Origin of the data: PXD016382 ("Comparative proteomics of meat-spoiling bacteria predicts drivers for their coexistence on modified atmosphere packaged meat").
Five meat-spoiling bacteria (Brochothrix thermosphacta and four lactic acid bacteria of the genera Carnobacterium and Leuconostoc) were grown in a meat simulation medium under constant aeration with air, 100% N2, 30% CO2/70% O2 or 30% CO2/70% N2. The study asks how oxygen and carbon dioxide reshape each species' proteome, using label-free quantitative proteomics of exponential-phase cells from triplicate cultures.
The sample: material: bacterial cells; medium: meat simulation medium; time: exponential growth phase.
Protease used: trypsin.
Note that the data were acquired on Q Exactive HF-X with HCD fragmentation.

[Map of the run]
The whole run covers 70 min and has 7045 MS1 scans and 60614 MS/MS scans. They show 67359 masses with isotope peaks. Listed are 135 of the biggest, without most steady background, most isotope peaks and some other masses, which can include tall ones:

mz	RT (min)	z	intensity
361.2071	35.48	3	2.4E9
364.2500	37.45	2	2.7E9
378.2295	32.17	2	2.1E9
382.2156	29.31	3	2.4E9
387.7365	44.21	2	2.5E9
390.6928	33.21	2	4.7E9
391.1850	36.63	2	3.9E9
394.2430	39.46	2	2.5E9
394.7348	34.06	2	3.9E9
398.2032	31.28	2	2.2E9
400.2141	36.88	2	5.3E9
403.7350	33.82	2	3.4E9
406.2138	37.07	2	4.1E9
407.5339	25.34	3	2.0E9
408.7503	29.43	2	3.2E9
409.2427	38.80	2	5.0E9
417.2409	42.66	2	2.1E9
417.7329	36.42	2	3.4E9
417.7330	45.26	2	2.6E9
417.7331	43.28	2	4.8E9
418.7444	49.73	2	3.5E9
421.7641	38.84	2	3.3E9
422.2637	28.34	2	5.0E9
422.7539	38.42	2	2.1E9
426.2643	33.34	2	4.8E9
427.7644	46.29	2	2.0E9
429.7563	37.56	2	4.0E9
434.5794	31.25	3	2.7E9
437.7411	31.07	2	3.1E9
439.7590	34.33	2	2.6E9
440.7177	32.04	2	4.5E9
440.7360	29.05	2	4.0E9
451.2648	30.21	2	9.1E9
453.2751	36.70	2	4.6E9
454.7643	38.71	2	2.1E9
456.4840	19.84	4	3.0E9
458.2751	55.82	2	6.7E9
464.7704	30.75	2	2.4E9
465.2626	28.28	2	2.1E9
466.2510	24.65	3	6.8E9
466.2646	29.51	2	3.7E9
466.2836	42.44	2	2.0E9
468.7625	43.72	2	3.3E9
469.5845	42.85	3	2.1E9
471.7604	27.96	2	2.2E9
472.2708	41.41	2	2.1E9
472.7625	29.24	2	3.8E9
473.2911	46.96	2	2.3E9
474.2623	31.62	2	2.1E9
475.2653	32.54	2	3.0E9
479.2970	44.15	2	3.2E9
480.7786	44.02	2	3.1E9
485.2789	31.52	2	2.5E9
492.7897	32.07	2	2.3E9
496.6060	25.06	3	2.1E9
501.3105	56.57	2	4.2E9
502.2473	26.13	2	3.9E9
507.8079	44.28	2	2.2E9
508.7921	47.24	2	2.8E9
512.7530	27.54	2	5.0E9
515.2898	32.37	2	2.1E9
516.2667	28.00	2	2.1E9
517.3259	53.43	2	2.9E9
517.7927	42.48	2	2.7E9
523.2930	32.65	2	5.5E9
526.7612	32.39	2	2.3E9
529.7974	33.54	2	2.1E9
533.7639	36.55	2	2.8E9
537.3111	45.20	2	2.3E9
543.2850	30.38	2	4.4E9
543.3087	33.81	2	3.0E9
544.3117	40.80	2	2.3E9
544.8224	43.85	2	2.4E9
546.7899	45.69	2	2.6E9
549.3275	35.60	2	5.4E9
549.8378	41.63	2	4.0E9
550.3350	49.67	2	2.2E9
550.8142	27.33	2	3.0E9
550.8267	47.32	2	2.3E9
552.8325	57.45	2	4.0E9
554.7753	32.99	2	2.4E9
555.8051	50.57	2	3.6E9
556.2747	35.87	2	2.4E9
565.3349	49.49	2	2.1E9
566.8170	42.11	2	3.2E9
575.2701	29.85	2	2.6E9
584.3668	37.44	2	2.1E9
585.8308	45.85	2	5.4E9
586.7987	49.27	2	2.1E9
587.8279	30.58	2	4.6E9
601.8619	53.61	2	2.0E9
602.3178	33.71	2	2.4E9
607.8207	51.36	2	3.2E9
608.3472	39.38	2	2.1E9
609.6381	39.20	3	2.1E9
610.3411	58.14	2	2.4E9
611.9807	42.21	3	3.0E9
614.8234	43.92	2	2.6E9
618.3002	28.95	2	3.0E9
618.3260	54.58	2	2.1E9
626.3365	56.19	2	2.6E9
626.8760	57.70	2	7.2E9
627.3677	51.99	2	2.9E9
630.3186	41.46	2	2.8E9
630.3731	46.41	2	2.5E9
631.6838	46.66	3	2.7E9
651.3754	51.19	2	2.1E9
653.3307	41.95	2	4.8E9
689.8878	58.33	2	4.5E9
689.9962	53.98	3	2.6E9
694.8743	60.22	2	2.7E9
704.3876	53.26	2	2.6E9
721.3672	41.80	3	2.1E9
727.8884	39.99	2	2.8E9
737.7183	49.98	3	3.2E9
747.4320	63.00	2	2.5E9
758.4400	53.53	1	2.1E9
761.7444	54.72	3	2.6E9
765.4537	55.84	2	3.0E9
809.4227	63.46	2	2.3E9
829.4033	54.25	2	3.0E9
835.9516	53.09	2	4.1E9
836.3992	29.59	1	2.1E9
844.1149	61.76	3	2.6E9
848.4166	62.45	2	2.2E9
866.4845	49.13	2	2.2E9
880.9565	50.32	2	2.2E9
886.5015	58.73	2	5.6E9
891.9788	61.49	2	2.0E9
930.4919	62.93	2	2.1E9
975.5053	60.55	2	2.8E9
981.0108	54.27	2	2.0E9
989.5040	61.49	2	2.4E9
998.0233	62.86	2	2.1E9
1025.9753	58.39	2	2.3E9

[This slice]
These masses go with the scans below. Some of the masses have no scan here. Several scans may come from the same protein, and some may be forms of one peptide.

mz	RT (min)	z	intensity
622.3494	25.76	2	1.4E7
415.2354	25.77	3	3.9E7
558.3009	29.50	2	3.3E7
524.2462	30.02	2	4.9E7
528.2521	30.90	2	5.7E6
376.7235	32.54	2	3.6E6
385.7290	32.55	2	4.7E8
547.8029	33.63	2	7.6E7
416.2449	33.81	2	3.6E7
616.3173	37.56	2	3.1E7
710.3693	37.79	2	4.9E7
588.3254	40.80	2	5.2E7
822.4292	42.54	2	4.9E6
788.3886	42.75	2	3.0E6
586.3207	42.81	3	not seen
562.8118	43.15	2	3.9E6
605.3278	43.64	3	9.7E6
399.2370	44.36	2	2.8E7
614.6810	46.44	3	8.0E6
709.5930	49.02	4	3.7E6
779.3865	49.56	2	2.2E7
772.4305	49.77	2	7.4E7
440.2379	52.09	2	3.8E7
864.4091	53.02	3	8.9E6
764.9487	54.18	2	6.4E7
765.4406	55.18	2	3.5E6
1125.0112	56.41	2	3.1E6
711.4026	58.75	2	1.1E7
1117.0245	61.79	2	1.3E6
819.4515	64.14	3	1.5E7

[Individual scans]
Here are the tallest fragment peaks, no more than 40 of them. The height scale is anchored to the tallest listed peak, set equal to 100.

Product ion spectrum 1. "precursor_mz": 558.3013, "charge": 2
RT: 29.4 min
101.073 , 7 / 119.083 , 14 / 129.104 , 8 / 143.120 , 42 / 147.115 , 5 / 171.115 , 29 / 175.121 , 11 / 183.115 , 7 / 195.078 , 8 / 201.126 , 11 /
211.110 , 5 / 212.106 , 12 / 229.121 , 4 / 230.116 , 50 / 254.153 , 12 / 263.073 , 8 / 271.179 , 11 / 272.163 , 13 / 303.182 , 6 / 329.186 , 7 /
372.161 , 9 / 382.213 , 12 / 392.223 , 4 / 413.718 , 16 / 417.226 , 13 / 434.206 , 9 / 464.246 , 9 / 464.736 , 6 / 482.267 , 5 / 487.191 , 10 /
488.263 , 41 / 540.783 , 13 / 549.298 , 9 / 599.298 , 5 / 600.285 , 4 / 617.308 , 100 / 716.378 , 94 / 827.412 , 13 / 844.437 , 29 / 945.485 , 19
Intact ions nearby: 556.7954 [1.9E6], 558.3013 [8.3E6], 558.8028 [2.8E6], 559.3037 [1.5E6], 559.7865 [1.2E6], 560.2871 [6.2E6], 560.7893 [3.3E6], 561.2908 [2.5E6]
Assigned peaks: y1 +R 175.121, y2 +Q 303.182, y3 +N 417.226, y4 +A 488.263, y5 +E 617.308, y6 +V 716.378, y7 +Q 844.437, y8 +T 945.485, b2 +GL 171.115, b3 +T 272.163, y5-H2O 599.298, y5-NH3 600.285, y7-NH3 827.412, y7-H2O++ 413.718, y8-H2O++ 464.246, y8-NH3++ 464.736, b3-H2O 254.153, b4-H2O 382.213, b5-NH3 482.267, a2 143.120, parent-H2O++ 549.298, int VE-CO 201.126, int VE-H2O 211.110, int TQ-H2O 212.106, int VE 229.121, int TQ 230.116, int TQV 329.186, imm Q 101.073
Rank 1: GLTQVEANQR
Probability correct: 99%
Protein: P-type Ca(2+) transporter (KIJ12_01200, A0A9Q3SWD3)

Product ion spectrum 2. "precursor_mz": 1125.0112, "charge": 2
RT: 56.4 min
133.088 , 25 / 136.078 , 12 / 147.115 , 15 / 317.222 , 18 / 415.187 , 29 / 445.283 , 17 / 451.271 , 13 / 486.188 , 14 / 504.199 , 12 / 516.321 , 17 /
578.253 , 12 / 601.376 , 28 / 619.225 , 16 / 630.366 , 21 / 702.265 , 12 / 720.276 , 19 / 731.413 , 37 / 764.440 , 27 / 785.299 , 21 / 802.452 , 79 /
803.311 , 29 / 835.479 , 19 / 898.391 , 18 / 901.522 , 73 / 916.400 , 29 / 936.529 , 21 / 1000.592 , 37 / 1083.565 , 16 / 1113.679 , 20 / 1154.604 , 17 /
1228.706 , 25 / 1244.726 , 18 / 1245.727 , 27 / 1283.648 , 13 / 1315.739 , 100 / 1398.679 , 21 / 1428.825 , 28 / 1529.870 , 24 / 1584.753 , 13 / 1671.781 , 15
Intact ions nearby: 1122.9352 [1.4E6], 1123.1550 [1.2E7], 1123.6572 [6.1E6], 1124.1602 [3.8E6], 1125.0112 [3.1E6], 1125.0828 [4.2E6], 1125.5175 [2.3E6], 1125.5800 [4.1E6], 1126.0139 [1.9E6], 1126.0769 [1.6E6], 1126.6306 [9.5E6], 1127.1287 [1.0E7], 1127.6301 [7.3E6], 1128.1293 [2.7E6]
Assigned peaks: y1 +K 147.115, y3 +GI 317.222, y6 +GNL 601.376, y7 +Y 764.440, y8 +A 835.479, y9 +T 936.529, y10 +M(+15.99) 1083.565, y11 +A 1154.604, y12 +E 1283.648, y13 +D 1398.679, y14 +W 1584.753, y15 +S 1671.781, b4 415.187, b5 +Y 578.253, imm Y 136.078
Rank 1: ADIDYSWDEAM(+15.99)TAYGNLGIK
Probability correct: 90%
Protein: Small ribosomal subunit protein uS3 (rpsC, A0A9Q3SXC4)
Further peaks fit a co-eluting peptide: SGETEDTTISDLVVATNAGQIK (2+, m/z 1125.08): y4 445.283, b5 504.199, y5 516.321, b6 619.225, y6 630.366, b7 720.276, y7 731.413, y8 802.452, y9 901.522, y10 1000.592, y11 1113.679, y12 1228.706, y13 1315.739, y14 1428.825, y15 1529.870

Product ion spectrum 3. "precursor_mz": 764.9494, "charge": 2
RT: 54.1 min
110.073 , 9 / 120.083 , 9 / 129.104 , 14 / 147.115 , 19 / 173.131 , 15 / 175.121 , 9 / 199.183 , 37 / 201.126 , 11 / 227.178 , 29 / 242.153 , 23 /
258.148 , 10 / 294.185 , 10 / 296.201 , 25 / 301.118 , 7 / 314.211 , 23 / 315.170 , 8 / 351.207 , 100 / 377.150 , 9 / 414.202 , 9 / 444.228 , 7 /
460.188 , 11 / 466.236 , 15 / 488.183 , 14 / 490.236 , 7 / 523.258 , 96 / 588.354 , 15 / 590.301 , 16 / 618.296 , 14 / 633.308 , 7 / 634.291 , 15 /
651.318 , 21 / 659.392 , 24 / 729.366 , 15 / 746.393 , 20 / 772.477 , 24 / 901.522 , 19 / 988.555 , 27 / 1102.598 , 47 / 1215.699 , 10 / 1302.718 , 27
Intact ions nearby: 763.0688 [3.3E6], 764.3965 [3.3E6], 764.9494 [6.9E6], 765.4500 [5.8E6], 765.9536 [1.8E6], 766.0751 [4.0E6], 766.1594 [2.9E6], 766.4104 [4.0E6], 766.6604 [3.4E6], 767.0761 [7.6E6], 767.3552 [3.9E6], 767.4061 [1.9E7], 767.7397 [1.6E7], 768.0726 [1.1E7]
Assigned peaks: y1 +R 175.121, y5 588.354, y6 +A 659.392, y7 +L 772.477, y8 +E 901.522, y9 +S 988.555, y10 +N 1102.598, y12 +SI 1302.718, b2 +LL 227.178, b3 +S 314.211, b3-H2O 296.201, a2 199.183, int SIN 315.170
Rank 1: LLSINSELATQALR
Probability correct: 99%
Protein: P-type Ca(2+) transporter (KIJ12_01200, A0A9Q3SWD3)

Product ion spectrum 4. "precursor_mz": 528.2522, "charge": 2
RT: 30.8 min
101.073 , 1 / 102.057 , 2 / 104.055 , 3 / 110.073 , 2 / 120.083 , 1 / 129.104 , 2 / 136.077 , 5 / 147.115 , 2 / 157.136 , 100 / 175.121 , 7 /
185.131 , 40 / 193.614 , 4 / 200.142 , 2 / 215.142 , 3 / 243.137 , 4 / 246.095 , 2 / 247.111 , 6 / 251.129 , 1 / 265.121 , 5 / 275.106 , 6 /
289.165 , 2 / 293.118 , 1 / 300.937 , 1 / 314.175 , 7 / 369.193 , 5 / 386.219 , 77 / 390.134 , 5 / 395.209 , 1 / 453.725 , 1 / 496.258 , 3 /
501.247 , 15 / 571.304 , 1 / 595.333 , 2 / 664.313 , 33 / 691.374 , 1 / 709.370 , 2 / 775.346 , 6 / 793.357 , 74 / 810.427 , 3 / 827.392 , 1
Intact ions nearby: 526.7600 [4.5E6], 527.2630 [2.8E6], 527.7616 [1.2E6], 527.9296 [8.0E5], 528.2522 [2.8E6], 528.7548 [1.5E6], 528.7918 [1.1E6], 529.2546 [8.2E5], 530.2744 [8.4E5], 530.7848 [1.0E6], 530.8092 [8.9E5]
Assigned peaks: y1 +R 175.121, y3 +YG 395.209, y4 +T 496.258, y5 +V 595.333, y6 +N 709.370, y7 +T 810.427, b2 +MN 246.095, y5-H2O++ 289.165, imm M 104.055, imm Y 136.077
Rank 1: MNTNVTYGR
Probability correct: 60%
Other candidates: something else (40%)
Protein: P-type Ca(2+) transporter (KIJ12_01200, A0A9Q3SWD3), if the peptide is right

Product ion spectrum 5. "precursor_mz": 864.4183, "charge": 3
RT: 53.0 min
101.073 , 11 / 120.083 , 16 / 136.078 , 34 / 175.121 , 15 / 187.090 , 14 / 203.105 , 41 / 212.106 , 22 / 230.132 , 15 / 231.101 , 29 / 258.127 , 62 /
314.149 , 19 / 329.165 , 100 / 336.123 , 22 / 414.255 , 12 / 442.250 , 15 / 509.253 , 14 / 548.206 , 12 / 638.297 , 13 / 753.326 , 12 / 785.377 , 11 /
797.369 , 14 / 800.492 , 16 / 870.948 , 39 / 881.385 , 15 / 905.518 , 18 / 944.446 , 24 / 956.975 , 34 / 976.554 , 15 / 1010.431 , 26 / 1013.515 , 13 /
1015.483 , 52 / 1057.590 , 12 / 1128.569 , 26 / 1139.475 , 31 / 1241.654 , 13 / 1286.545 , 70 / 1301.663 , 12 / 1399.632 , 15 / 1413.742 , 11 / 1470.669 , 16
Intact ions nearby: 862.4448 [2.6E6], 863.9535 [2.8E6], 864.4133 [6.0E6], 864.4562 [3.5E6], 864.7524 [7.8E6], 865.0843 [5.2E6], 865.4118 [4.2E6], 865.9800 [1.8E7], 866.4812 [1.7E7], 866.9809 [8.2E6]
Assigned peaks: y1 +R 175.121, y6 797.369, y7 +F 944.446, y8 +A 1015.483, y9 +I 1128.569, y10 +L 1241.654, y12 +TA 1413.742, y15++ +PTE 870.948, y17++ +GD 956.975, y18++ +I 1013.515, b2 +TE 231.101, b5-H2O 548.206, a2 203.105, int N(+0.98)GY 336.123, imm Q 101.073, imm F 120.083, imm Y 136.078
Rank 1: TEN(+0.98)GYIGDPTETALIAFNENHQR
Probability correct: 90%
Protein: P-type Ca(2+) transporter (KIJ12_01200, A0A9Q3SWD3)

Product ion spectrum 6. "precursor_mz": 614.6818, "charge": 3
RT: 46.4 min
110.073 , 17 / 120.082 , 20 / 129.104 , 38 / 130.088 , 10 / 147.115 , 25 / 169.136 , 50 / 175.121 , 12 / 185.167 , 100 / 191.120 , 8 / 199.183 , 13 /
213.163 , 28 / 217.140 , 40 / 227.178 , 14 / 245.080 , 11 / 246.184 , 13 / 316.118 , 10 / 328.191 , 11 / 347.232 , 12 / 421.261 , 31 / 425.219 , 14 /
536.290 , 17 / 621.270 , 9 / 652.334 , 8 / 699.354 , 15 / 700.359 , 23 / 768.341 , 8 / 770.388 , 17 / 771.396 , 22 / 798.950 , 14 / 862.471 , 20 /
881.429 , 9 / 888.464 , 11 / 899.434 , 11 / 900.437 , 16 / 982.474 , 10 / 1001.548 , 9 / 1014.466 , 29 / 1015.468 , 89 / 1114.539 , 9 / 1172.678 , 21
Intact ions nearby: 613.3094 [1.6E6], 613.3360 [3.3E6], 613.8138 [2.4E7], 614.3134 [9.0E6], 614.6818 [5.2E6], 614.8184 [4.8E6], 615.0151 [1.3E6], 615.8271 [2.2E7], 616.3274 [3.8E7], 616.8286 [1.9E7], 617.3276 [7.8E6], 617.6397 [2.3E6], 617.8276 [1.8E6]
Assigned peaks: y1 +K 147.115, y2 +V 246.184, y3 +T 347.232, y11 1172.678, y15++ 798.950, y1-H2O 129.104, y1-NH3 130.088, a2 217.140, imm H 110.073
Rank 1: LMSTVHPAPNGYIITVK as its M+1 isotope
Probability correct: 90%
Protein: P-type Ca(2+) transporter (KIJ12_01200, A0A9Q3SWD3)

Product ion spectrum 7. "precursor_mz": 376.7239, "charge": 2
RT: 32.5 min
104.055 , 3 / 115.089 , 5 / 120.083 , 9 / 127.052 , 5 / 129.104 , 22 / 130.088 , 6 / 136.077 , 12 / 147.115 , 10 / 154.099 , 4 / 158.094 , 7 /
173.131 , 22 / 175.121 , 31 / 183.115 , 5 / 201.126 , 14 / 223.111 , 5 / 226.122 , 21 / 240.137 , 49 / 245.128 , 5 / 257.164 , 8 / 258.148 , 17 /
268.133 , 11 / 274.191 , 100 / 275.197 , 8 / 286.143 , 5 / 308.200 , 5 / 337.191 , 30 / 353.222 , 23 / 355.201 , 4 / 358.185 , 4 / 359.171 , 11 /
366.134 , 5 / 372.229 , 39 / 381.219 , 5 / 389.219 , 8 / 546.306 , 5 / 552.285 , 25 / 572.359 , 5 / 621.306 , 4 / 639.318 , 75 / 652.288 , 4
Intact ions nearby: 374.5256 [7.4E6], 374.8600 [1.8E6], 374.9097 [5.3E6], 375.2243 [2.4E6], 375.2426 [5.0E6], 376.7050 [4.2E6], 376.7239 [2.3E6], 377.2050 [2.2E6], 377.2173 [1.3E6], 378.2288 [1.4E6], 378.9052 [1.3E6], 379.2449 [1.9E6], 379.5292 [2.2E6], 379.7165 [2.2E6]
Assigned peaks: y1 +K 147.115, y3 +PQ 372.229, b3 +GD(-18.01)I 268.133, b4 +L 381.219, y1-H2O 129.104, y1-NH3 130.088, y2-NH3 258.148, y3-NH3 355.201, a2 127.052, a3 240.137
Rank 1: GD(-18.01)ILPQK
Probability correct: 80%
Other candidates: something else (20%)
Protein: Small ribosomal subunit protein uS3 (rpsC, A0A9Q3SXC4), if the peptide is right

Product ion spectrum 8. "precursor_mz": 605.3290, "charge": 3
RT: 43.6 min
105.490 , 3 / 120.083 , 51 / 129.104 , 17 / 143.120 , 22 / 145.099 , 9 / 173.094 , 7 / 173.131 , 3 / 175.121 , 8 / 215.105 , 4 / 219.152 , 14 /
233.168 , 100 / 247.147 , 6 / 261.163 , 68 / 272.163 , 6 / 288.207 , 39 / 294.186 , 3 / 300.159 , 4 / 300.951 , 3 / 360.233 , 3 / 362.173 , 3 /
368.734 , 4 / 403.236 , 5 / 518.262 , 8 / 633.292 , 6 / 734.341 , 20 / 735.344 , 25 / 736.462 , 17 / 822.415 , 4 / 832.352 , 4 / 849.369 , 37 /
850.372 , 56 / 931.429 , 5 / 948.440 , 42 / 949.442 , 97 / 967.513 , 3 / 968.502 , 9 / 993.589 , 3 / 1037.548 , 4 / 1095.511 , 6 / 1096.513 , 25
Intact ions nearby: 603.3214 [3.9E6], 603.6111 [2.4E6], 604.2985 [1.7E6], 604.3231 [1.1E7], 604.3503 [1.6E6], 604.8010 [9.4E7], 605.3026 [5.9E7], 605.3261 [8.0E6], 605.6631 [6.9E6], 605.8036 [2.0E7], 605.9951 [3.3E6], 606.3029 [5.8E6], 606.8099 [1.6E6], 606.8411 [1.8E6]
Assigned peaks: y1 +R 175.121, y2 +L 288.207, y6 736.462, y6++ 368.734, y9 +GTV 993.589, b2 +(+57.02)-IE 300.159, a1 143.120, a2 272.163
Rank 1: (+57.02)-IEQYTEGTVPLHTLR
Probability correct: 35%
Other candidates: something else (65%)
Protein: Small ribosomal subunit protein uS3 (rpsC, A0A9Q3SXC4), if the peptide is right

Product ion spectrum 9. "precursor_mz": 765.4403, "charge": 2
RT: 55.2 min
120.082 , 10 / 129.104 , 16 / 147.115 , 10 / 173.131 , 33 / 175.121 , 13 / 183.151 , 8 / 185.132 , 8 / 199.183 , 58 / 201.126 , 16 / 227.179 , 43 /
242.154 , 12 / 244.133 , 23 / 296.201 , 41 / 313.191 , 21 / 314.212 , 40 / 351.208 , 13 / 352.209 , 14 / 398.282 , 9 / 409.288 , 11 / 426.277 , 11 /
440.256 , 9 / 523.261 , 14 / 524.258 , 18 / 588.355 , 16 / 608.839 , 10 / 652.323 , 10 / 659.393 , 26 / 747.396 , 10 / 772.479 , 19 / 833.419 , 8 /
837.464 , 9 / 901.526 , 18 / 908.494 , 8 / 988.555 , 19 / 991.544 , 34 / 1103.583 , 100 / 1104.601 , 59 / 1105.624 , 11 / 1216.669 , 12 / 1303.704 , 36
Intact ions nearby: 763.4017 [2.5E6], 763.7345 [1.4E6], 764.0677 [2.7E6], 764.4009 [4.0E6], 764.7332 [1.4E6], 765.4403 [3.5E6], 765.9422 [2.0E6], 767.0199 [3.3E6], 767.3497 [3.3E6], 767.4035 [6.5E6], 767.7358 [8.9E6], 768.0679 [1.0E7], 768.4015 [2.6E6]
Against scan 3, this peptide measures about 0.98 Da heavier. Recurring here: that scan's b2, b3, y1, y5, y6, y7, y8 and y9. Moved by the same mass: that scan's y10 to 1103.583, y12 to 1303.704.
Assigned peaks: y1 +R 175.121, y5 588.355, y6 +A 659.393, y7 +L 772.479, y8 +E 901.526, y9 +S 988.555, y10 +N(+0.98) 1103.583, y11 +I 1216.669, y11++ 608.839, y12 +S 1303.704, b2 +LL 227.179, b3 +S 314.212, b3-H2O 296.201, b4-H2O 409.288, a2 199.183, int LS-CO 173.131, int LA 185.132, int LS 201.126, int QAL 313.191
Rank 1: LLSIN(+0.98)SELATQALR
Probability correct: 99%
Protein: P-type Ca(2+) transporter (KIJ12_01200, A0A9Q3SWD3)

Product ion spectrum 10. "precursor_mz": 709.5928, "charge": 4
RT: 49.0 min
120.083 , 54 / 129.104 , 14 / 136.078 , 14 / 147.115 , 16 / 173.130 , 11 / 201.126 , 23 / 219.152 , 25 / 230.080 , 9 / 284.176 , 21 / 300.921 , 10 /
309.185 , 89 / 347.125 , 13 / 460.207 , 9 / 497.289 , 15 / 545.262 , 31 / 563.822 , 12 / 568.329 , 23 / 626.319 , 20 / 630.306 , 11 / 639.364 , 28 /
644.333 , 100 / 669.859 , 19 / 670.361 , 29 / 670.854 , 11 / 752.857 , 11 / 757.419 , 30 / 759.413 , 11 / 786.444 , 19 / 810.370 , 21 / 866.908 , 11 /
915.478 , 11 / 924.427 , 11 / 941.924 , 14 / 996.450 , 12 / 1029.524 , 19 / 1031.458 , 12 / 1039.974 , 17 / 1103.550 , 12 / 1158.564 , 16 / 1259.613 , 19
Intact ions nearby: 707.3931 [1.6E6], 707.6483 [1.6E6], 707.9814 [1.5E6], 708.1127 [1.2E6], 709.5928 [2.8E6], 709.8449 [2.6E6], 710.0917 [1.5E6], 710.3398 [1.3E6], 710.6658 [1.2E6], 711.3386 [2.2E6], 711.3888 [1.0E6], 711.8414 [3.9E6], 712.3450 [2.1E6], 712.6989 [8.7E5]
Assigned peaks: y1 +K 147.115, y2 +H 284.176, y4 +NV 497.289, y5 +A 568.329, y6 +A 639.364, y7 +F 786.444, y8 +E 915.478, y9 +N 1029.524, y10 +E 1158.564, y11 +T 1259.613, y11++ 630.306, y13++ +NM 752.857, y14++ +D 810.370, y15++ +L 866.908, y16++ +D 924.427, y18++ +GS 996.450, y19++ +S 1039.974, b5 545.262, b6 +V 644.333, b7 +I 757.419, b11 1103.550, y1-H2O 129.104, y19-NH3++ 1031.458, b6-H2O 626.319, int IS-CO 173.130, int IS 201.126, int DN 230.080, int SGSD 347.125, imm F 120.083
Rank 1: DKETAVISGSDLDNMTENEFAANVHK
Probability correct: 99%
Protein: P-type Ca(2+) transporter (KIJ12_01200, A0A9Q3SWD3)

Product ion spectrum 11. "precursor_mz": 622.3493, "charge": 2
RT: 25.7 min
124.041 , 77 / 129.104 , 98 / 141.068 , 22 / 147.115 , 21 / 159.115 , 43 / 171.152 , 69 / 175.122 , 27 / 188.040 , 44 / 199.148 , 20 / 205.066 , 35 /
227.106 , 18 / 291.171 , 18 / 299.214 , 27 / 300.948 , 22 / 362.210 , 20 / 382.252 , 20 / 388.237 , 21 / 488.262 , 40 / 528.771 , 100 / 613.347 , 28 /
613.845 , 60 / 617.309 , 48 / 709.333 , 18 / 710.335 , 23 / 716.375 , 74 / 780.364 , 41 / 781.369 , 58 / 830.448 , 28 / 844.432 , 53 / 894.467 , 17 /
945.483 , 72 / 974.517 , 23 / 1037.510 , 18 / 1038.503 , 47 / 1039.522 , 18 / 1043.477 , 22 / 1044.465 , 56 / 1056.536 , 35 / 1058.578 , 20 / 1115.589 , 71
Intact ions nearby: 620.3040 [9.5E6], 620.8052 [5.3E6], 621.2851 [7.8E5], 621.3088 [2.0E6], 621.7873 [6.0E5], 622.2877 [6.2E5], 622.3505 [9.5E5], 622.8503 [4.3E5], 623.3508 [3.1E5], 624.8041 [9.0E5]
Compared with scan 1, this peptide measures about 128.10 Da heavier. The peaks in common include scan 1's y1, y4, y5, y6, y7 and y8. Moved by the same mass: that scan's b2 to 299.214 (b3 here).
Assigned peaks: y1 +R 175.122, y4 +ANQ 488.262, y5 +E 617.309, y6 +V 716.375, y7 +Q 844.432, y8 +T 945.483, y9 +L 1058.578, y10 +G 1115.589, b3 +KGL 299.214, b4-H2O 382.252, parent-H2O++ 613.347, parent-NH3++ 613.845
Rank 1: KGLTQVEANQR
Probability correct: 99%
Protein: P-type Ca(2+) transporter (KIJ12_01200, A0A9Q3SWD3)

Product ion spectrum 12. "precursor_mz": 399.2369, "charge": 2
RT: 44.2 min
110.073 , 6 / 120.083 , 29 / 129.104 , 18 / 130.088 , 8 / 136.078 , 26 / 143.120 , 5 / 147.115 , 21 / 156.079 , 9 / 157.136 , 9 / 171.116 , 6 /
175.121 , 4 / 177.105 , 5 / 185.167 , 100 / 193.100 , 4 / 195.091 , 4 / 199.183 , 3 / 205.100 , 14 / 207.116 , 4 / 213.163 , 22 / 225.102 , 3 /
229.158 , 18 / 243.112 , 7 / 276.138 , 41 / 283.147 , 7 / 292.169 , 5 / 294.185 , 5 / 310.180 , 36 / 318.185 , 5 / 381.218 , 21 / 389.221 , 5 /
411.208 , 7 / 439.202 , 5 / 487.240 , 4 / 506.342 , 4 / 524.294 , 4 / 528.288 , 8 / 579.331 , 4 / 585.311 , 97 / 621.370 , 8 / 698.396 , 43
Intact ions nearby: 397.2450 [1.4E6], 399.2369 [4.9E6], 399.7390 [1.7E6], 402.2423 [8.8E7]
Assigned peaks: y1 +K 147.115, y2 +Y 310.180, y3 +A 381.218, y4 +F 528.288, y5 +G 585.311, y6 +L 698.396, b2 +VL 213.163, y1-H2O 129.104, y1-NH3 130.088, y2-H2O 292.169, a2 185.167, int LG-CO 143.120, int LG 171.116, int GF-CO 177.105, int GF 205.100, int GFA 276.138, int LGF 318.185, int LGFA 389.221, int GFAY 439.202, imm F 120.083, imm Y 136.078
Rank 1: VLGFAYK
Probability correct: 99%
Protein: P-type Ca(2+) transporter (KIJ12_01200, A0A9Q3SWD3)

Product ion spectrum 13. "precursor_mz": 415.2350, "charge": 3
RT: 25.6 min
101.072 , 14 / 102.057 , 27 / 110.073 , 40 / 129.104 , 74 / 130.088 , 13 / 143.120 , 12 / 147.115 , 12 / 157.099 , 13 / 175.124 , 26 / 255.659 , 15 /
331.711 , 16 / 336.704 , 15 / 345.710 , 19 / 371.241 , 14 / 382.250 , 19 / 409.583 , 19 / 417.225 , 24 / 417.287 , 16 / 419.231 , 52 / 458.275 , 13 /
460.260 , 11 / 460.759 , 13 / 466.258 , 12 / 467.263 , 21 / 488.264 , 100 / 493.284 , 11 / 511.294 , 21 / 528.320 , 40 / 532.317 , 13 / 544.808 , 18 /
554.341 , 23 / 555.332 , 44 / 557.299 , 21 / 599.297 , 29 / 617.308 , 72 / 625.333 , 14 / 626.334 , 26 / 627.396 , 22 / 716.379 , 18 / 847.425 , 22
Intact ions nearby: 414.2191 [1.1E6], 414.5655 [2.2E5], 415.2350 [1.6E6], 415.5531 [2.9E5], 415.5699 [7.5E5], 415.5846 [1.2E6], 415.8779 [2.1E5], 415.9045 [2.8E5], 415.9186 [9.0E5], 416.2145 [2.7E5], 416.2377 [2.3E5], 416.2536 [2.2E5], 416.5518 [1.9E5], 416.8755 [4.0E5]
The same neutral mass as scan 11, in a different charge state and at about the same time. Recurring here: that scan's y1, y4, y5 and y6.
Assigned peaks: y1 +R 175.124, y3 +NQ 417.225, y4 +A 488.264, y5 +E 617.308, y6 +V 716.379, b5 528.320, b6 +V 627.396, y5-H2O 599.297, b4-H2O 382.250, b5-NH3 511.294, b5-H2O++ 255.659, imm Q 101.072, imm E 102.057
Rank 1: KGLTQVEANQR
Probability correct: 90%
Protein: P-type Ca(2+) transporter (KIJ12_01200, A0A9Q3SWD3)

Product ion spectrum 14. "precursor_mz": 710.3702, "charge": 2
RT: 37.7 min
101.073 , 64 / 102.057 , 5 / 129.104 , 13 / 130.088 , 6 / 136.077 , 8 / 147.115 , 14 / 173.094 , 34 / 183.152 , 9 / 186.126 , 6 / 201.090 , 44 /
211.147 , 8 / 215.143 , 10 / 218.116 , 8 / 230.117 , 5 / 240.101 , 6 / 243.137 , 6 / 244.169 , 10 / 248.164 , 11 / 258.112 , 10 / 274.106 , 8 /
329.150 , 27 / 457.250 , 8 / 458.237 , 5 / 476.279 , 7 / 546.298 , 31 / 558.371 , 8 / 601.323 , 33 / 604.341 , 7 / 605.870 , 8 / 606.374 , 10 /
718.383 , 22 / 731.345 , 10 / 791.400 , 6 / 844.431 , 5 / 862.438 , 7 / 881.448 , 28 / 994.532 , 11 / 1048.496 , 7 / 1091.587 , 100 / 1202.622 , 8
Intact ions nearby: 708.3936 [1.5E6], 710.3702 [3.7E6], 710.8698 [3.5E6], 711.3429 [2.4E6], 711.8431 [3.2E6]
Assigned peaks: y1 +K 147.115, y2 +T 248.164, y4 +DI 476.279, y5 +Q 604.341, y6 +N 718.383, y7 +Y 881.448, y8 +L 994.532, y9 +P 1091.587, y9++ 546.298, b2 +AE 201.090, b3 +Q 329.150, y1-H2O 129.104, y1-NH3 130.088, y10-NH3 1202.622, y10-H2O++ 601.323, a2 173.094, int PL-CO 183.152, int PL 211.147, int IT 215.143, int EQ-CO 230.117, int EQ-H2O 240.101, int EQ 258.112, int PLYNQD 731.345, imm Q 101.073, imm E 102.057, imm Y 136.077
Rank 1: AEQPLYNQDITK
Probability correct: 99%
Protein: P-type Ca(2+) transporter (KIJ12_01200, A0A9Q3SWD3)

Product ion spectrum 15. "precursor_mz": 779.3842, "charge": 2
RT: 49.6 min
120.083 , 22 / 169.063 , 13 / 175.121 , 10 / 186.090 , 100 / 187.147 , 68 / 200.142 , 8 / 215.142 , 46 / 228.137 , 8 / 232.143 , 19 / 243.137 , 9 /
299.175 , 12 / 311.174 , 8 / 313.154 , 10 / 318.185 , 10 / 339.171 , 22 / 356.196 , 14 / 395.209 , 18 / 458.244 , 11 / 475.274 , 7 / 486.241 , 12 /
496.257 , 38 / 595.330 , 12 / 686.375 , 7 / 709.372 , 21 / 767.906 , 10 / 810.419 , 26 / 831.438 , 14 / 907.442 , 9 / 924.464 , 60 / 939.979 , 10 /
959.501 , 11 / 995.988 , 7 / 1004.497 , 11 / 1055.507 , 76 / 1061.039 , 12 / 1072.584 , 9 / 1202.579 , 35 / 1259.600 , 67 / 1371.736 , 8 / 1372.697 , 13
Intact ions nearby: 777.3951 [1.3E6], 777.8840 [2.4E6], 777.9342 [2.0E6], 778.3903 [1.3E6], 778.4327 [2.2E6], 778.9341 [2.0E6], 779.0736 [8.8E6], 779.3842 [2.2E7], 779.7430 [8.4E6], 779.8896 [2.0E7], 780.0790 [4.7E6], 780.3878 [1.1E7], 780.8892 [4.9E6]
Assigned peaks: y1 +R 175.121, y2 +G 232.143, y3 +Y 395.209, y4 +T 496.257, y5 +V 595.330, y6 +N 709.372, y7 +T 810.419, y8 +N 924.464, y9 +M 1055.507, y10 +F 1202.579, y11 +G 1259.600, y12 +L 1372.697, b2 +AN 186.090, b3 +L 299.175, b4 +G 356.196, y8-NH3 907.442, b2-NH3 169.063, b4-NH3 339.171, b5-NH3 486.241, int NL-CO 200.142, int NL 228.137, int LGF 318.185, imm F 120.083
Rank 1: ANLGFMNTNVTYGR
Probability correct: 90%
Protein: P-type Ca(2+) transporter (KIJ12_01200, A0A9Q3SWD3)
Further peaks fit a co-eluting peptide: TLLENTEYGLEIQGVNKEER (3+, m/z 779.08): b2 215.142, y7 831.438, y8 959.501, y9 1072.584, y12 1371.736

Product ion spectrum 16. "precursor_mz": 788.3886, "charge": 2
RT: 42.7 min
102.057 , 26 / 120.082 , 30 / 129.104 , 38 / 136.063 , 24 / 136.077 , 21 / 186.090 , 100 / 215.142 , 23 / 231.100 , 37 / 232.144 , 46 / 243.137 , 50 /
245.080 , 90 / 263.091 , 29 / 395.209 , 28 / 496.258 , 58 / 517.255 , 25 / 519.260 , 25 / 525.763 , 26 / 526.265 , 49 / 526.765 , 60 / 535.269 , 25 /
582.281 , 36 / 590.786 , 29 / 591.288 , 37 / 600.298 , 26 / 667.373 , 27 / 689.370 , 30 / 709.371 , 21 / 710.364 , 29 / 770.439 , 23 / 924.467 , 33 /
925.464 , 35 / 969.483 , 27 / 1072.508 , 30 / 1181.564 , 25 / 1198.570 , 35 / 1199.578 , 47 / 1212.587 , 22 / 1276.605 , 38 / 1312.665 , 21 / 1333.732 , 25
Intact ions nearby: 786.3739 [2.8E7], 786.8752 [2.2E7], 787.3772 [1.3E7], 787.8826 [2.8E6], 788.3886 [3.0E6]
Assigned peaks: y2 +GR 232.144, y3 +Y 395.209, y4 +T 496.258, y6 +NV 709.371, y8 +NT 924.467, b2 +AN 186.090, imm F 120.082, imm Y 136.077, y8 isotope 925.464
Rank 1: ANLGFM(+15.99)NTNVTYGR as its M+2 isotope
Probability correct: 90%
Protein: P-type Ca(2+) transporter (KIJ12_01200, A0A9Q3SWD3)

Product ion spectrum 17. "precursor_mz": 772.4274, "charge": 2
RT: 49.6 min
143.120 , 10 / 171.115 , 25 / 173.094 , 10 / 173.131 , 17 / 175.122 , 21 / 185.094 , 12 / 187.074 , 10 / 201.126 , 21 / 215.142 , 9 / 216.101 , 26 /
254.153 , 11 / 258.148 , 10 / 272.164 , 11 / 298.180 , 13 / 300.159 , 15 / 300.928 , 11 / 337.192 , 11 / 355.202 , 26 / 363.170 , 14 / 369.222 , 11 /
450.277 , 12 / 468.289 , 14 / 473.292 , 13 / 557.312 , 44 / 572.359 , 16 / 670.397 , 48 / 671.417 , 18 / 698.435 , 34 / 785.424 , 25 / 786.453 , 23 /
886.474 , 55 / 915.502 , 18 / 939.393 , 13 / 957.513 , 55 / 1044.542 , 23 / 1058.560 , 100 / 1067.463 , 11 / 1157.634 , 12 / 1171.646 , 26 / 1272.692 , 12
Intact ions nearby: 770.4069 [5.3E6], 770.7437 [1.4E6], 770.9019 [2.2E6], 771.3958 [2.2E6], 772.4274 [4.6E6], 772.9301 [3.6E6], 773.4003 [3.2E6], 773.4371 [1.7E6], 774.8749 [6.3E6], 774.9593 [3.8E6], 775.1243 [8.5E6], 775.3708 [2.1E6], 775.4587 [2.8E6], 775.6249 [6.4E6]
Assigned peaks: y1 +R 175.122, y5 557.312, y6 +L 670.397, y7 +D 785.424, y8 +T 886.474, y9 +A 957.513, y10 +T 1058.560, y11 +L 1171.646, y12 +T 1272.692, b2 +VA 171.115, b3 +T 272.164, b3-H2O 254.153, b4-H2O 355.202, b5-H2O 468.289, a2 143.120, int AT 173.094, int TL 215.142
Rank 1: VATTLTATDLPLGDR
Probability correct: 99%
Protein: P-type Ca(2+) transporter (KIJ12_01200, A0A9Q3SWD3)

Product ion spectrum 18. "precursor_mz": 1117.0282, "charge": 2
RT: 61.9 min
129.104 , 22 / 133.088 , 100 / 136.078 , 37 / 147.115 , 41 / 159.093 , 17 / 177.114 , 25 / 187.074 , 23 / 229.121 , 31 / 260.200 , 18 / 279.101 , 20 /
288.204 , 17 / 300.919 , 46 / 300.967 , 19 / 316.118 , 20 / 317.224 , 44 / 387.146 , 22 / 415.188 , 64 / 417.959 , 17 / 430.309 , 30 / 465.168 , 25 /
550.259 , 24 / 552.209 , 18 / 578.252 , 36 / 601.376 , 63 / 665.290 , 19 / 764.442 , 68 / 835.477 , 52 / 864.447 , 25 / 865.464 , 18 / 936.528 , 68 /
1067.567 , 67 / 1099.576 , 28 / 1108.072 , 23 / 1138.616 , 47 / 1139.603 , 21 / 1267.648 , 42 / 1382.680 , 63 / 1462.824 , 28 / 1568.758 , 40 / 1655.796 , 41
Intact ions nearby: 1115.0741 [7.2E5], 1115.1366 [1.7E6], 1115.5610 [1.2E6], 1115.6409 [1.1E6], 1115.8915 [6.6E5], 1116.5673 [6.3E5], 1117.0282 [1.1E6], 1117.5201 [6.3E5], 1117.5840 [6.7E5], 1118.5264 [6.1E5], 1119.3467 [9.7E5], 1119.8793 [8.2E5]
Relative to scan 2, the neutral mass is about 15.97 Da lighter. Shared peaks include scan 2's b4, b5, y1, y3, y6, y7, y8 and y9. Moved by the same mass: that scan's y11 to 1138.616, y14 to 1568.758, y15 to 1655.796.
Assigned peaks: y1 +K 147.115, y2 +I 260.200, y3 +G 317.224, y4 +L 430.309, y6 +GN 601.376, y7 +Y 764.442, y8 +A 835.477, y9 +T 936.528, y10 +M 1067.567, y11 +A 1138.616, y12 +E 1267.648, y13 +D 1382.680, y14 +W 1568.758, y15 +S 1655.796, b2 +AD 187.074, b4 +ID 415.188, b5 +Y 578.252, b6 +S 665.290, y1-H2O 129.104, a5 550.259, int DI 229.121, int DY 279.101, int DEA 316.118, imm Y 136.078, imm W 159.093
Rank 1: ADIDYSWDEAMTAYGNLGIK
Probability correct: 99%
Protein: Small ribosomal subunit protein uS3 (rpsC, A0A9Q3SXC4)

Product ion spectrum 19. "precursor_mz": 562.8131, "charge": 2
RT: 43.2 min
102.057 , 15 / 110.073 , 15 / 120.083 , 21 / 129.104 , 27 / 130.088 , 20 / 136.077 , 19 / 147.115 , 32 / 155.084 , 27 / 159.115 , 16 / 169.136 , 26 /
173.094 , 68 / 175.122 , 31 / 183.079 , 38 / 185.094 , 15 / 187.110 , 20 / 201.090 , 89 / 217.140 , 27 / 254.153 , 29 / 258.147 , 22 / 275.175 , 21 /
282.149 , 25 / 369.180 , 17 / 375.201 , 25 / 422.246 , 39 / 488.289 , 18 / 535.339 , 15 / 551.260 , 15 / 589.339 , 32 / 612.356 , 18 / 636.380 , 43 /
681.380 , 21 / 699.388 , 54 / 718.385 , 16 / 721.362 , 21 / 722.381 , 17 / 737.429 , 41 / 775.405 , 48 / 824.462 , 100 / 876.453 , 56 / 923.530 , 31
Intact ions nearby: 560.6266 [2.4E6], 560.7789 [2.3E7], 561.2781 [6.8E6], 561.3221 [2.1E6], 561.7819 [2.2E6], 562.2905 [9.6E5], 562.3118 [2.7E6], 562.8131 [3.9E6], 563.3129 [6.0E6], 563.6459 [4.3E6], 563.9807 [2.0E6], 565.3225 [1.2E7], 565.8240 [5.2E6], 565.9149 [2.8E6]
Assigned peaks: y1 +K 147.115, y2 +Q 275.175, y3 +F 422.246, y5 +TL 636.380, y6 +T 737.429, y7 +S 824.462, y8 +V 923.530, b2 +EA 201.090, y1-H2O 129.104, y1-NH3 130.088, y2-NH3 258.147, b2-H2O 183.079, b3-H2O 282.149, b4-H2O 369.180, a1 102.057, a2 173.094, int VS-CO 159.115, int VS 187.110, imm F 120.083
Rank 1: EAVSTTLFQK as its M+1 isotope
Probability correct: 99%
Protein: P-type Ca(2+) transporter (KIJ12_01200, A0A9Q3SWD3)

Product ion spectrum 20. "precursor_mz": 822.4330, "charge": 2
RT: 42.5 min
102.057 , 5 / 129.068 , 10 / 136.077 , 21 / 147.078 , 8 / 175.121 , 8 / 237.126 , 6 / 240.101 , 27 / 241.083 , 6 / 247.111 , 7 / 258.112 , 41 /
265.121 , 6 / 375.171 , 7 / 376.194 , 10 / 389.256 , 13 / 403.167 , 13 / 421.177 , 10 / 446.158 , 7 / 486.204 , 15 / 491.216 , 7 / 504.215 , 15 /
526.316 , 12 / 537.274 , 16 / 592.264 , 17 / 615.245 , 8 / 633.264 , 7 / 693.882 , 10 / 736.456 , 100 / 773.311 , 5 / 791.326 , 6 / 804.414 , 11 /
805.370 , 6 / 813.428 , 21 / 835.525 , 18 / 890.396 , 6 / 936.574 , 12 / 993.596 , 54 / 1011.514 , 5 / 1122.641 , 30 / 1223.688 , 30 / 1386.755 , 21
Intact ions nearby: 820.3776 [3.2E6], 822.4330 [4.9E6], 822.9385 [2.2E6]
Assigned peaks: y1 +R 175.121, y3 +TL 389.256, y4 +H 526.316, y6 +PL 736.456, y7 +V 835.525, y8 +T 936.574, y9 +G 993.596, y10 +E 1122.641, y11 +T 1223.688, y12 +Y 1386.755, y12++ 693.882, b2 +EQ 258.112, b3 +Y 421.177, b2-H2O 240.101, b2-NH3 241.083, b3-H2O 403.167, b4-H2O 504.215, b5-H2O 633.264, b7-H2O 791.326, b8-H2O 890.396, a1 102.057, parent-H2O++ 813.428, int YT-CO 237.126, int YT-H2O 247.111, int YT 265.121, imm Y 136.077
Rank 1: EQYTEGTVPLHTLR
Probability correct: 99%
Protein: Small ribosomal subunit protein uS3 (rpsC, A0A9Q3SXC4)

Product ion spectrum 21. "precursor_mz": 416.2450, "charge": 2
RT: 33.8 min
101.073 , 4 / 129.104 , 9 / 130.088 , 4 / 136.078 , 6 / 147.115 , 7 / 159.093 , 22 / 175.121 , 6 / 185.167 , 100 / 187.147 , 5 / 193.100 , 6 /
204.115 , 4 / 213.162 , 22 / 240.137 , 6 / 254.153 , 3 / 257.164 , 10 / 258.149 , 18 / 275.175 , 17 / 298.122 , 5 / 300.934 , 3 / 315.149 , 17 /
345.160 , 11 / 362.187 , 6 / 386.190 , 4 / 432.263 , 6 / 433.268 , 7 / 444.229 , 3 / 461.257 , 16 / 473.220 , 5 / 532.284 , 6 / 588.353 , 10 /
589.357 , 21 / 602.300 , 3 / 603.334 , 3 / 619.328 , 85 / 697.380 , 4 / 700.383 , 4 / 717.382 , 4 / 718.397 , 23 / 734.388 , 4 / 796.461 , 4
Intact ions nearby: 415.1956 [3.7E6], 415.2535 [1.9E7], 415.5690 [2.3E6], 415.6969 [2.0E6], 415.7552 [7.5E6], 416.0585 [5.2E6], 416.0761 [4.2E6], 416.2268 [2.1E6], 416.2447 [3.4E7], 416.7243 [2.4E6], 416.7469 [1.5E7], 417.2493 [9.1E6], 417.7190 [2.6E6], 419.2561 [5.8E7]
Assigned peaks: y1 +K 147.115, y2 +Q 275.175, y3 +W 461.257, y5 +SA 619.328, y6 +V 718.397, b2 +IV 213.162, y1-H2O 129.104, y1-NH3 130.088, y2-H2O 257.164, y2-NH3 258.149, y3-NH3 444.229, y5-NH3 602.300, y6-H2O 700.383, a2 185.167, int WQ 315.149, int SAW 345.160, int AWQ 386.190, int SAWQ 473.220, imm Q 101.073, imm W 159.093
Rank 1: IVSAWQK
Probability correct: 95%
Protein: P-type Ca(2+) transporter (KIJ12_01200, A0A9Q3SWD3)

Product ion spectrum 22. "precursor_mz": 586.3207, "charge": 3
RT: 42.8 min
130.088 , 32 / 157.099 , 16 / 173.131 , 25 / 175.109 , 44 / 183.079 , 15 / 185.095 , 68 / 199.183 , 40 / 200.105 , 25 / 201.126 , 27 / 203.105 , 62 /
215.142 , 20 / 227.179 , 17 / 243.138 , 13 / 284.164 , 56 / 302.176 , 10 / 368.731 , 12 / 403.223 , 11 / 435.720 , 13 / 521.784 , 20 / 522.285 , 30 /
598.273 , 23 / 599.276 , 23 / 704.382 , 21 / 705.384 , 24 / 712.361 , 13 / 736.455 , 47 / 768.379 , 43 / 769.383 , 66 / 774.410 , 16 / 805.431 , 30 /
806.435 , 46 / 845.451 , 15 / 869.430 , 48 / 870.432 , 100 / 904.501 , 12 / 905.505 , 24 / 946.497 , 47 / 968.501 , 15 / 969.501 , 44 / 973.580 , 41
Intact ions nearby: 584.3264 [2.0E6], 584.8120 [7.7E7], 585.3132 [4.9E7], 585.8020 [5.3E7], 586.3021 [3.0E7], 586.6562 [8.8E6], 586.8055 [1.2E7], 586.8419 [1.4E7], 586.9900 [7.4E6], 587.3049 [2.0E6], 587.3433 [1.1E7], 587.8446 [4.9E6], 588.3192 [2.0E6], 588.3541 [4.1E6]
Assigned peaks: y6 736.455, y6++ 368.731, b2 +IE 243.138, a2 215.142
Rank 1: IEQYTEGTVPLHTLR
Probability correct: 60%
Other candidates: something else (40%)
Protein: Small ribosomal subunit protein uS3 (rpsC, A0A9Q3SXC4), if the peptide is right

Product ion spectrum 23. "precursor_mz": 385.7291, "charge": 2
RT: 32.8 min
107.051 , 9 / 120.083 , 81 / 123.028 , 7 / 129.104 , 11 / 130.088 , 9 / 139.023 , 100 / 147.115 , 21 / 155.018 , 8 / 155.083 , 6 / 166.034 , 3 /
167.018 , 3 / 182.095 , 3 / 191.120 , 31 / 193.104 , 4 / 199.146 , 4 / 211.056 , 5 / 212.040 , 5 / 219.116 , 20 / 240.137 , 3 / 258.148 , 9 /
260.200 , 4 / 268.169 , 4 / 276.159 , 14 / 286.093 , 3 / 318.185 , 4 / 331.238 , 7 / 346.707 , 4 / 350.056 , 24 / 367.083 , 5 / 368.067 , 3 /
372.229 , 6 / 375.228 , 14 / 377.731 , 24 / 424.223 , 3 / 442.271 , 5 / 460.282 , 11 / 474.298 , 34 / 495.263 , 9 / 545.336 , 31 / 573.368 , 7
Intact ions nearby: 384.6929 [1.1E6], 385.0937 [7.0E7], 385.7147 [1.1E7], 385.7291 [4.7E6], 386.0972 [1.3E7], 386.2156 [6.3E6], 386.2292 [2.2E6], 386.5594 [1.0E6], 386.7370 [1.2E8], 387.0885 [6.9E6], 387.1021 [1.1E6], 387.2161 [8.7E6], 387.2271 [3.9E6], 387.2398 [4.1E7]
Assigned peaks: y1 +K 147.115, y3 +PQ 372.229, y1-H2O 129.104, y1-NH3 130.088, a3 258.148
Rank 1: GDILPQK
Probability correct: 75%
Other candidates: something else (25%)
Protein: Small ribosomal subunit protein uS3 (rpsC, A0A9Q3SXC4), if the peptide is right

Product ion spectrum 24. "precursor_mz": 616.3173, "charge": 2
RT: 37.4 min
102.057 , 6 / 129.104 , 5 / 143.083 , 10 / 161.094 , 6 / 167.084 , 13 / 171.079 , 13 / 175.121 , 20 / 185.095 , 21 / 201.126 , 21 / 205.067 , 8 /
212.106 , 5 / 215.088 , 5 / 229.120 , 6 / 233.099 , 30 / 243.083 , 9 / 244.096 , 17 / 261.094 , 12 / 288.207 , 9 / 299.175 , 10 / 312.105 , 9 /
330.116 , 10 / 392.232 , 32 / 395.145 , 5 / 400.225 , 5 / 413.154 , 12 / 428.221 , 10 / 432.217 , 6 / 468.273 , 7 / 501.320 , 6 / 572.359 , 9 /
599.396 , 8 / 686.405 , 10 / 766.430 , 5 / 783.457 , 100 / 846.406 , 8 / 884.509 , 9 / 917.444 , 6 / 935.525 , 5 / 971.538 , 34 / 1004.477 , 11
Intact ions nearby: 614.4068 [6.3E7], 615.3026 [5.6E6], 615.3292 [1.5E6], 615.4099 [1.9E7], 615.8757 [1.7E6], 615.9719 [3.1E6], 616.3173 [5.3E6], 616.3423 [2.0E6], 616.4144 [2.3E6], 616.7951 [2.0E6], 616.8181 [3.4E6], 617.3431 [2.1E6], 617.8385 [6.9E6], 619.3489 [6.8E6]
Assigned peaks: y1 +R 175.121, y2 +I 288.207, y4 +NV 501.320, y5 +A 572.359, y6 +N 686.405, y7 +P 783.457, y7++ 392.232, y8 +T 884.509, y9 +S 971.538, b2 +EM 261.094, y7-NH3 766.430, b2-H2O 243.083, b3-H2O 330.116, a1 102.057, a2 233.099, int PN 212.106
Rank 1: EMSTPNANVIR
Probability correct: 99%
Protein: P-type Ca(2+) transporter (KIJ12_01200, A0A9Q3SWD3)

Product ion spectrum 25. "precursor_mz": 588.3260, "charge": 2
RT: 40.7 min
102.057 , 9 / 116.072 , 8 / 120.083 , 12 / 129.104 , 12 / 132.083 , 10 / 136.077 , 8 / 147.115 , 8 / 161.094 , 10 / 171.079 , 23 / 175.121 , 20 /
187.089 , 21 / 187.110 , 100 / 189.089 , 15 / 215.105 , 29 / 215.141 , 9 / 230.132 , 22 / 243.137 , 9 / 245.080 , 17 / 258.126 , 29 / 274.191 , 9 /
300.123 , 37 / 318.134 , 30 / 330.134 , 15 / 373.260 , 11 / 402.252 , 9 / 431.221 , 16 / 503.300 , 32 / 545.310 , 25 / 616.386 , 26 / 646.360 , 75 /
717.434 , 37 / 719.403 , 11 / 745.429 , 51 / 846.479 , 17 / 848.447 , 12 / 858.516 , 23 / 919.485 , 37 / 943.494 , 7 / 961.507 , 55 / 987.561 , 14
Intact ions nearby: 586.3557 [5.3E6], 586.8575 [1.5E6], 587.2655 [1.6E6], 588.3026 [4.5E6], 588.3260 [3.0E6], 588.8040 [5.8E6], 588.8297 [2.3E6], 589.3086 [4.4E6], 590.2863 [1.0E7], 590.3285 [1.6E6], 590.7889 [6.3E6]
Assigned peaks: y1 +R 175.121, y2 +V 274.191, y3 +V 373.260, y5 +GD 545.310, y6 +T 646.360, y7 +V 745.429, y8 +L 858.516, y9 +E 987.561, b2 +ST 189.089, b3 +E 318.134, b4 +L 431.221, b2-H2O 171.079, b3-H2O 300.123, a2 161.094, imm E 102.057
Rank 1: STELVTGDVVR
Probability correct: 99%
Protein: P-type Ca(2+) transporter (KIJ12_01200, A0A9Q3SWD3)

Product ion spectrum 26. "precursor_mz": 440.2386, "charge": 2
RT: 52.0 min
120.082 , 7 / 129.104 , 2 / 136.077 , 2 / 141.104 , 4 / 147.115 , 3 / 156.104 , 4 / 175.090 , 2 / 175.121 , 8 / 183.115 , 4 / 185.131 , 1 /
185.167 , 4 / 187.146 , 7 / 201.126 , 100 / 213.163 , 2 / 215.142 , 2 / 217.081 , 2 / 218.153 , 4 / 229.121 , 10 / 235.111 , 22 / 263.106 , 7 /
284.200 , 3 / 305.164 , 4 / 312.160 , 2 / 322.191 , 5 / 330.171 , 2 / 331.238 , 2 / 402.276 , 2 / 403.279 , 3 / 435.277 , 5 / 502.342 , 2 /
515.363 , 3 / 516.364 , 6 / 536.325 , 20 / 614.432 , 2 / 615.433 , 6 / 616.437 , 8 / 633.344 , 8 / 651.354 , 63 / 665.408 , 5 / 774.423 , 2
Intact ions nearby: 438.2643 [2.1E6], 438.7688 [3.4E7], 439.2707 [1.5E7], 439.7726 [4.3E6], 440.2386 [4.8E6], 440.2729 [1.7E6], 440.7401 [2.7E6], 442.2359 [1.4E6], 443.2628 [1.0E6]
Assigned peaks: y1 +R 175.121, y2 +F 322.191, y3 +L 435.277, y4 +T 536.325, y5 +D 651.354, b2 +DI 229.121, y2-NH3 305.164, y5-H2O 633.344, a2 201.126, int TL-CO 187.146, int TL 215.142, int IDT-H2O 312.160, int IDT 330.171, imm F 120.082
Rank 1: DIDTLFR
Probability correct: 99%
Protein: P-type Ca(2+) transporter (KIJ12_01200, A0A9Q3SWD3)
Further peaks fit a co-eluting peptide: DFVIAIAK (2+, m/z 438.77): y1 147.115, y2 218.153, b2 263.106, y3 331.238, y4 402.276, y5 515.363, y6 614.432

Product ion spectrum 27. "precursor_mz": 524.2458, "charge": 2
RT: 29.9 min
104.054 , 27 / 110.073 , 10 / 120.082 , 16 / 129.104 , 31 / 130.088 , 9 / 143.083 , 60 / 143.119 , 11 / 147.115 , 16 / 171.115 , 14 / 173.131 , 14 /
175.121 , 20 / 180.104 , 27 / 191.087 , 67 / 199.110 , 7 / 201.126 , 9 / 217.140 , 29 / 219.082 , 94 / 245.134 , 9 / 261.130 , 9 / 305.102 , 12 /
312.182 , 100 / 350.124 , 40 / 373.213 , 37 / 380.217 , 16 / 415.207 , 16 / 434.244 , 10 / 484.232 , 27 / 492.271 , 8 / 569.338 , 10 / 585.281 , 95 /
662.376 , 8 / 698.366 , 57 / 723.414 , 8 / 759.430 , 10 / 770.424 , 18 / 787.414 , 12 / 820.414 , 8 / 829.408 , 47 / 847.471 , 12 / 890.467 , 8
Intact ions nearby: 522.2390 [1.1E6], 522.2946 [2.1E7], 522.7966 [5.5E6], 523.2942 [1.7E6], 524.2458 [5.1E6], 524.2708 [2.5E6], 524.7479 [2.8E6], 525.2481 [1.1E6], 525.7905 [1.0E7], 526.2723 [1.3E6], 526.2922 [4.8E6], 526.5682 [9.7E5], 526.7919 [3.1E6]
Assigned peaks: y1 +R 175.121, y2 +H 312.182, y4 +GD 484.232, y5 +T 585.281, y6 +I 698.366, y7 +M 829.408, y7++ 415.207, b2 +SM 219.082, b3 +M 350.124, a2 191.087, int MI-CO 217.140, int MI 245.134, imm M 104.054, imm H 110.073
Rank 1: SMMITGDHR
Probability correct: 99%
Protein: P-type Ca(2+) transporter (KIJ12_01200, A0A9Q3SWD3)

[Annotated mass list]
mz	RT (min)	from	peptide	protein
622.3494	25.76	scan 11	KGLTQVEANQR	P-type Ca(2+) transporter (A0A9Q3SWD3)
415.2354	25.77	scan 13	KGLTQVEANQR	P-type Ca(2+) transporter (A0A9Q3SWD3)
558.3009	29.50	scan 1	GLTQVEANQR	P-type Ca(2+) transporter (A0A9Q3SWD3)
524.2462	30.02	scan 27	SMMITGDHR	P-type Ca(2+) transporter (A0A9Q3SWD3)
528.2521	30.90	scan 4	MNTNVTYGR (uncertain)	P-type Ca(2+) transporter (A0A9Q3SWD3), if the peptide is right
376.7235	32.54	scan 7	GD(-18.01)ILPQK (uncertain)	rpsC, if the peptide is right
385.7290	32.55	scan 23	GDILPQK (uncertain)	rpsC, if the peptide is right
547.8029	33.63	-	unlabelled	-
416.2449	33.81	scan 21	IVSAWQK	P-type Ca(2+) transporter (A0A9Q3SWD3)
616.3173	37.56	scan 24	EMSTPNANVIR	P-type Ca(2+) transporter (A0A9Q3SWD3)
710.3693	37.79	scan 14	AEQPLYNQDITK	P-type Ca(2+) transporter (A0A9Q3SWD3)
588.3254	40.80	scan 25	STELVTGDVVR	P-type Ca(2+) transporter (A0A9Q3SWD3)
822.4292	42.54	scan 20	EQYTEGTVPLHTLR	rpsC
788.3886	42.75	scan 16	ANLGFM(+15.99)NTNVTYGR as its M+2 isotope	P-type Ca(2+) transporter (A0A9Q3SWD3)
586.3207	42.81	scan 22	IEQYTEGTVPLHTLR (uncertain)	rpsC, if the peptide is right
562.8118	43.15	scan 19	EAVSTTLFQK as its M+1 isotope	P-type Ca(2+) transporter (A0A9Q3SWD3)
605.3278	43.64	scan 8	(+57.02)-IEQYTEGTVPLHTLR (only a guess)	rpsC, if the peptide is right
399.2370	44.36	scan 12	VLGFAYK	P-type Ca(2+) transporter (A0A9Q3SWD3)
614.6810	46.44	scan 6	LMSTVHPAPNGYIITVK as its M+1 isotope	P-type Ca(2+) transporter (A0A9Q3SWD3)
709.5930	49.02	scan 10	DKETAVISGSDLDNMTENEFAANVHK	P-type Ca(2+) transporter (A0A9Q3SWD3)
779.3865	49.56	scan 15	ANLGFMNTNVTYGR	P-type Ca(2+) transporter (A0A9Q3SWD3)
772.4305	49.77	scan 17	VATTLTATDLPLGDR	P-type Ca(2+) transporter (A0A9Q3SWD3)
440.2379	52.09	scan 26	DIDTLFR	P-type Ca(2+) transporter (A0A9Q3SWD3)
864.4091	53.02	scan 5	TEN(+0.98)GYIGDPTETALIAFNENHQR	P-type Ca(2+) transporter (A0A9Q3SWD3)
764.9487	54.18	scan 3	LLSINSELATQALR	P-type Ca(2+) transporter (A0A9Q3SWD3)
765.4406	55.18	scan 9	LLSIN(+0.98)SELATQALR	P-type Ca(2+) transporter (A0A9Q3SWD3)
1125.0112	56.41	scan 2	ADIDYSWDEAM(+15.99)TAYGNLGIK	rpsC
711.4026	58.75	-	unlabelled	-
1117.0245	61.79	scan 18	ADIDYSWDEAMTAYGNLGIK	rpsC
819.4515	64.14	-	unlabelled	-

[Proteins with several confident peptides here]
- Scans 1, 3, 5, 6, 9, 10, 11, 12, 13, 14, 15, 16, 17, 19, 21, 24, 25, 26 and 27: 16 peptides of P-type Ca(2+) transporter (KIJ12_01200, A0A9Q3SWD3). These scans cover residues 2-13, 24-34, 45-54, 113-123, 132-142, 178-206, 380-409, 425-441, 471-491, 539-547, 564-589 and 604-610 of its 887 residues. Scan 4 may belong here too.
- Scans 2, 18 and 20: 2 peptides of Small ribosomal subunit protein uS3 (rpsC, A0A9Q3SXC4). These scans cover residues 174-207 of its 223 residues. Scans 7, 8, 22 and 23 may belong here too.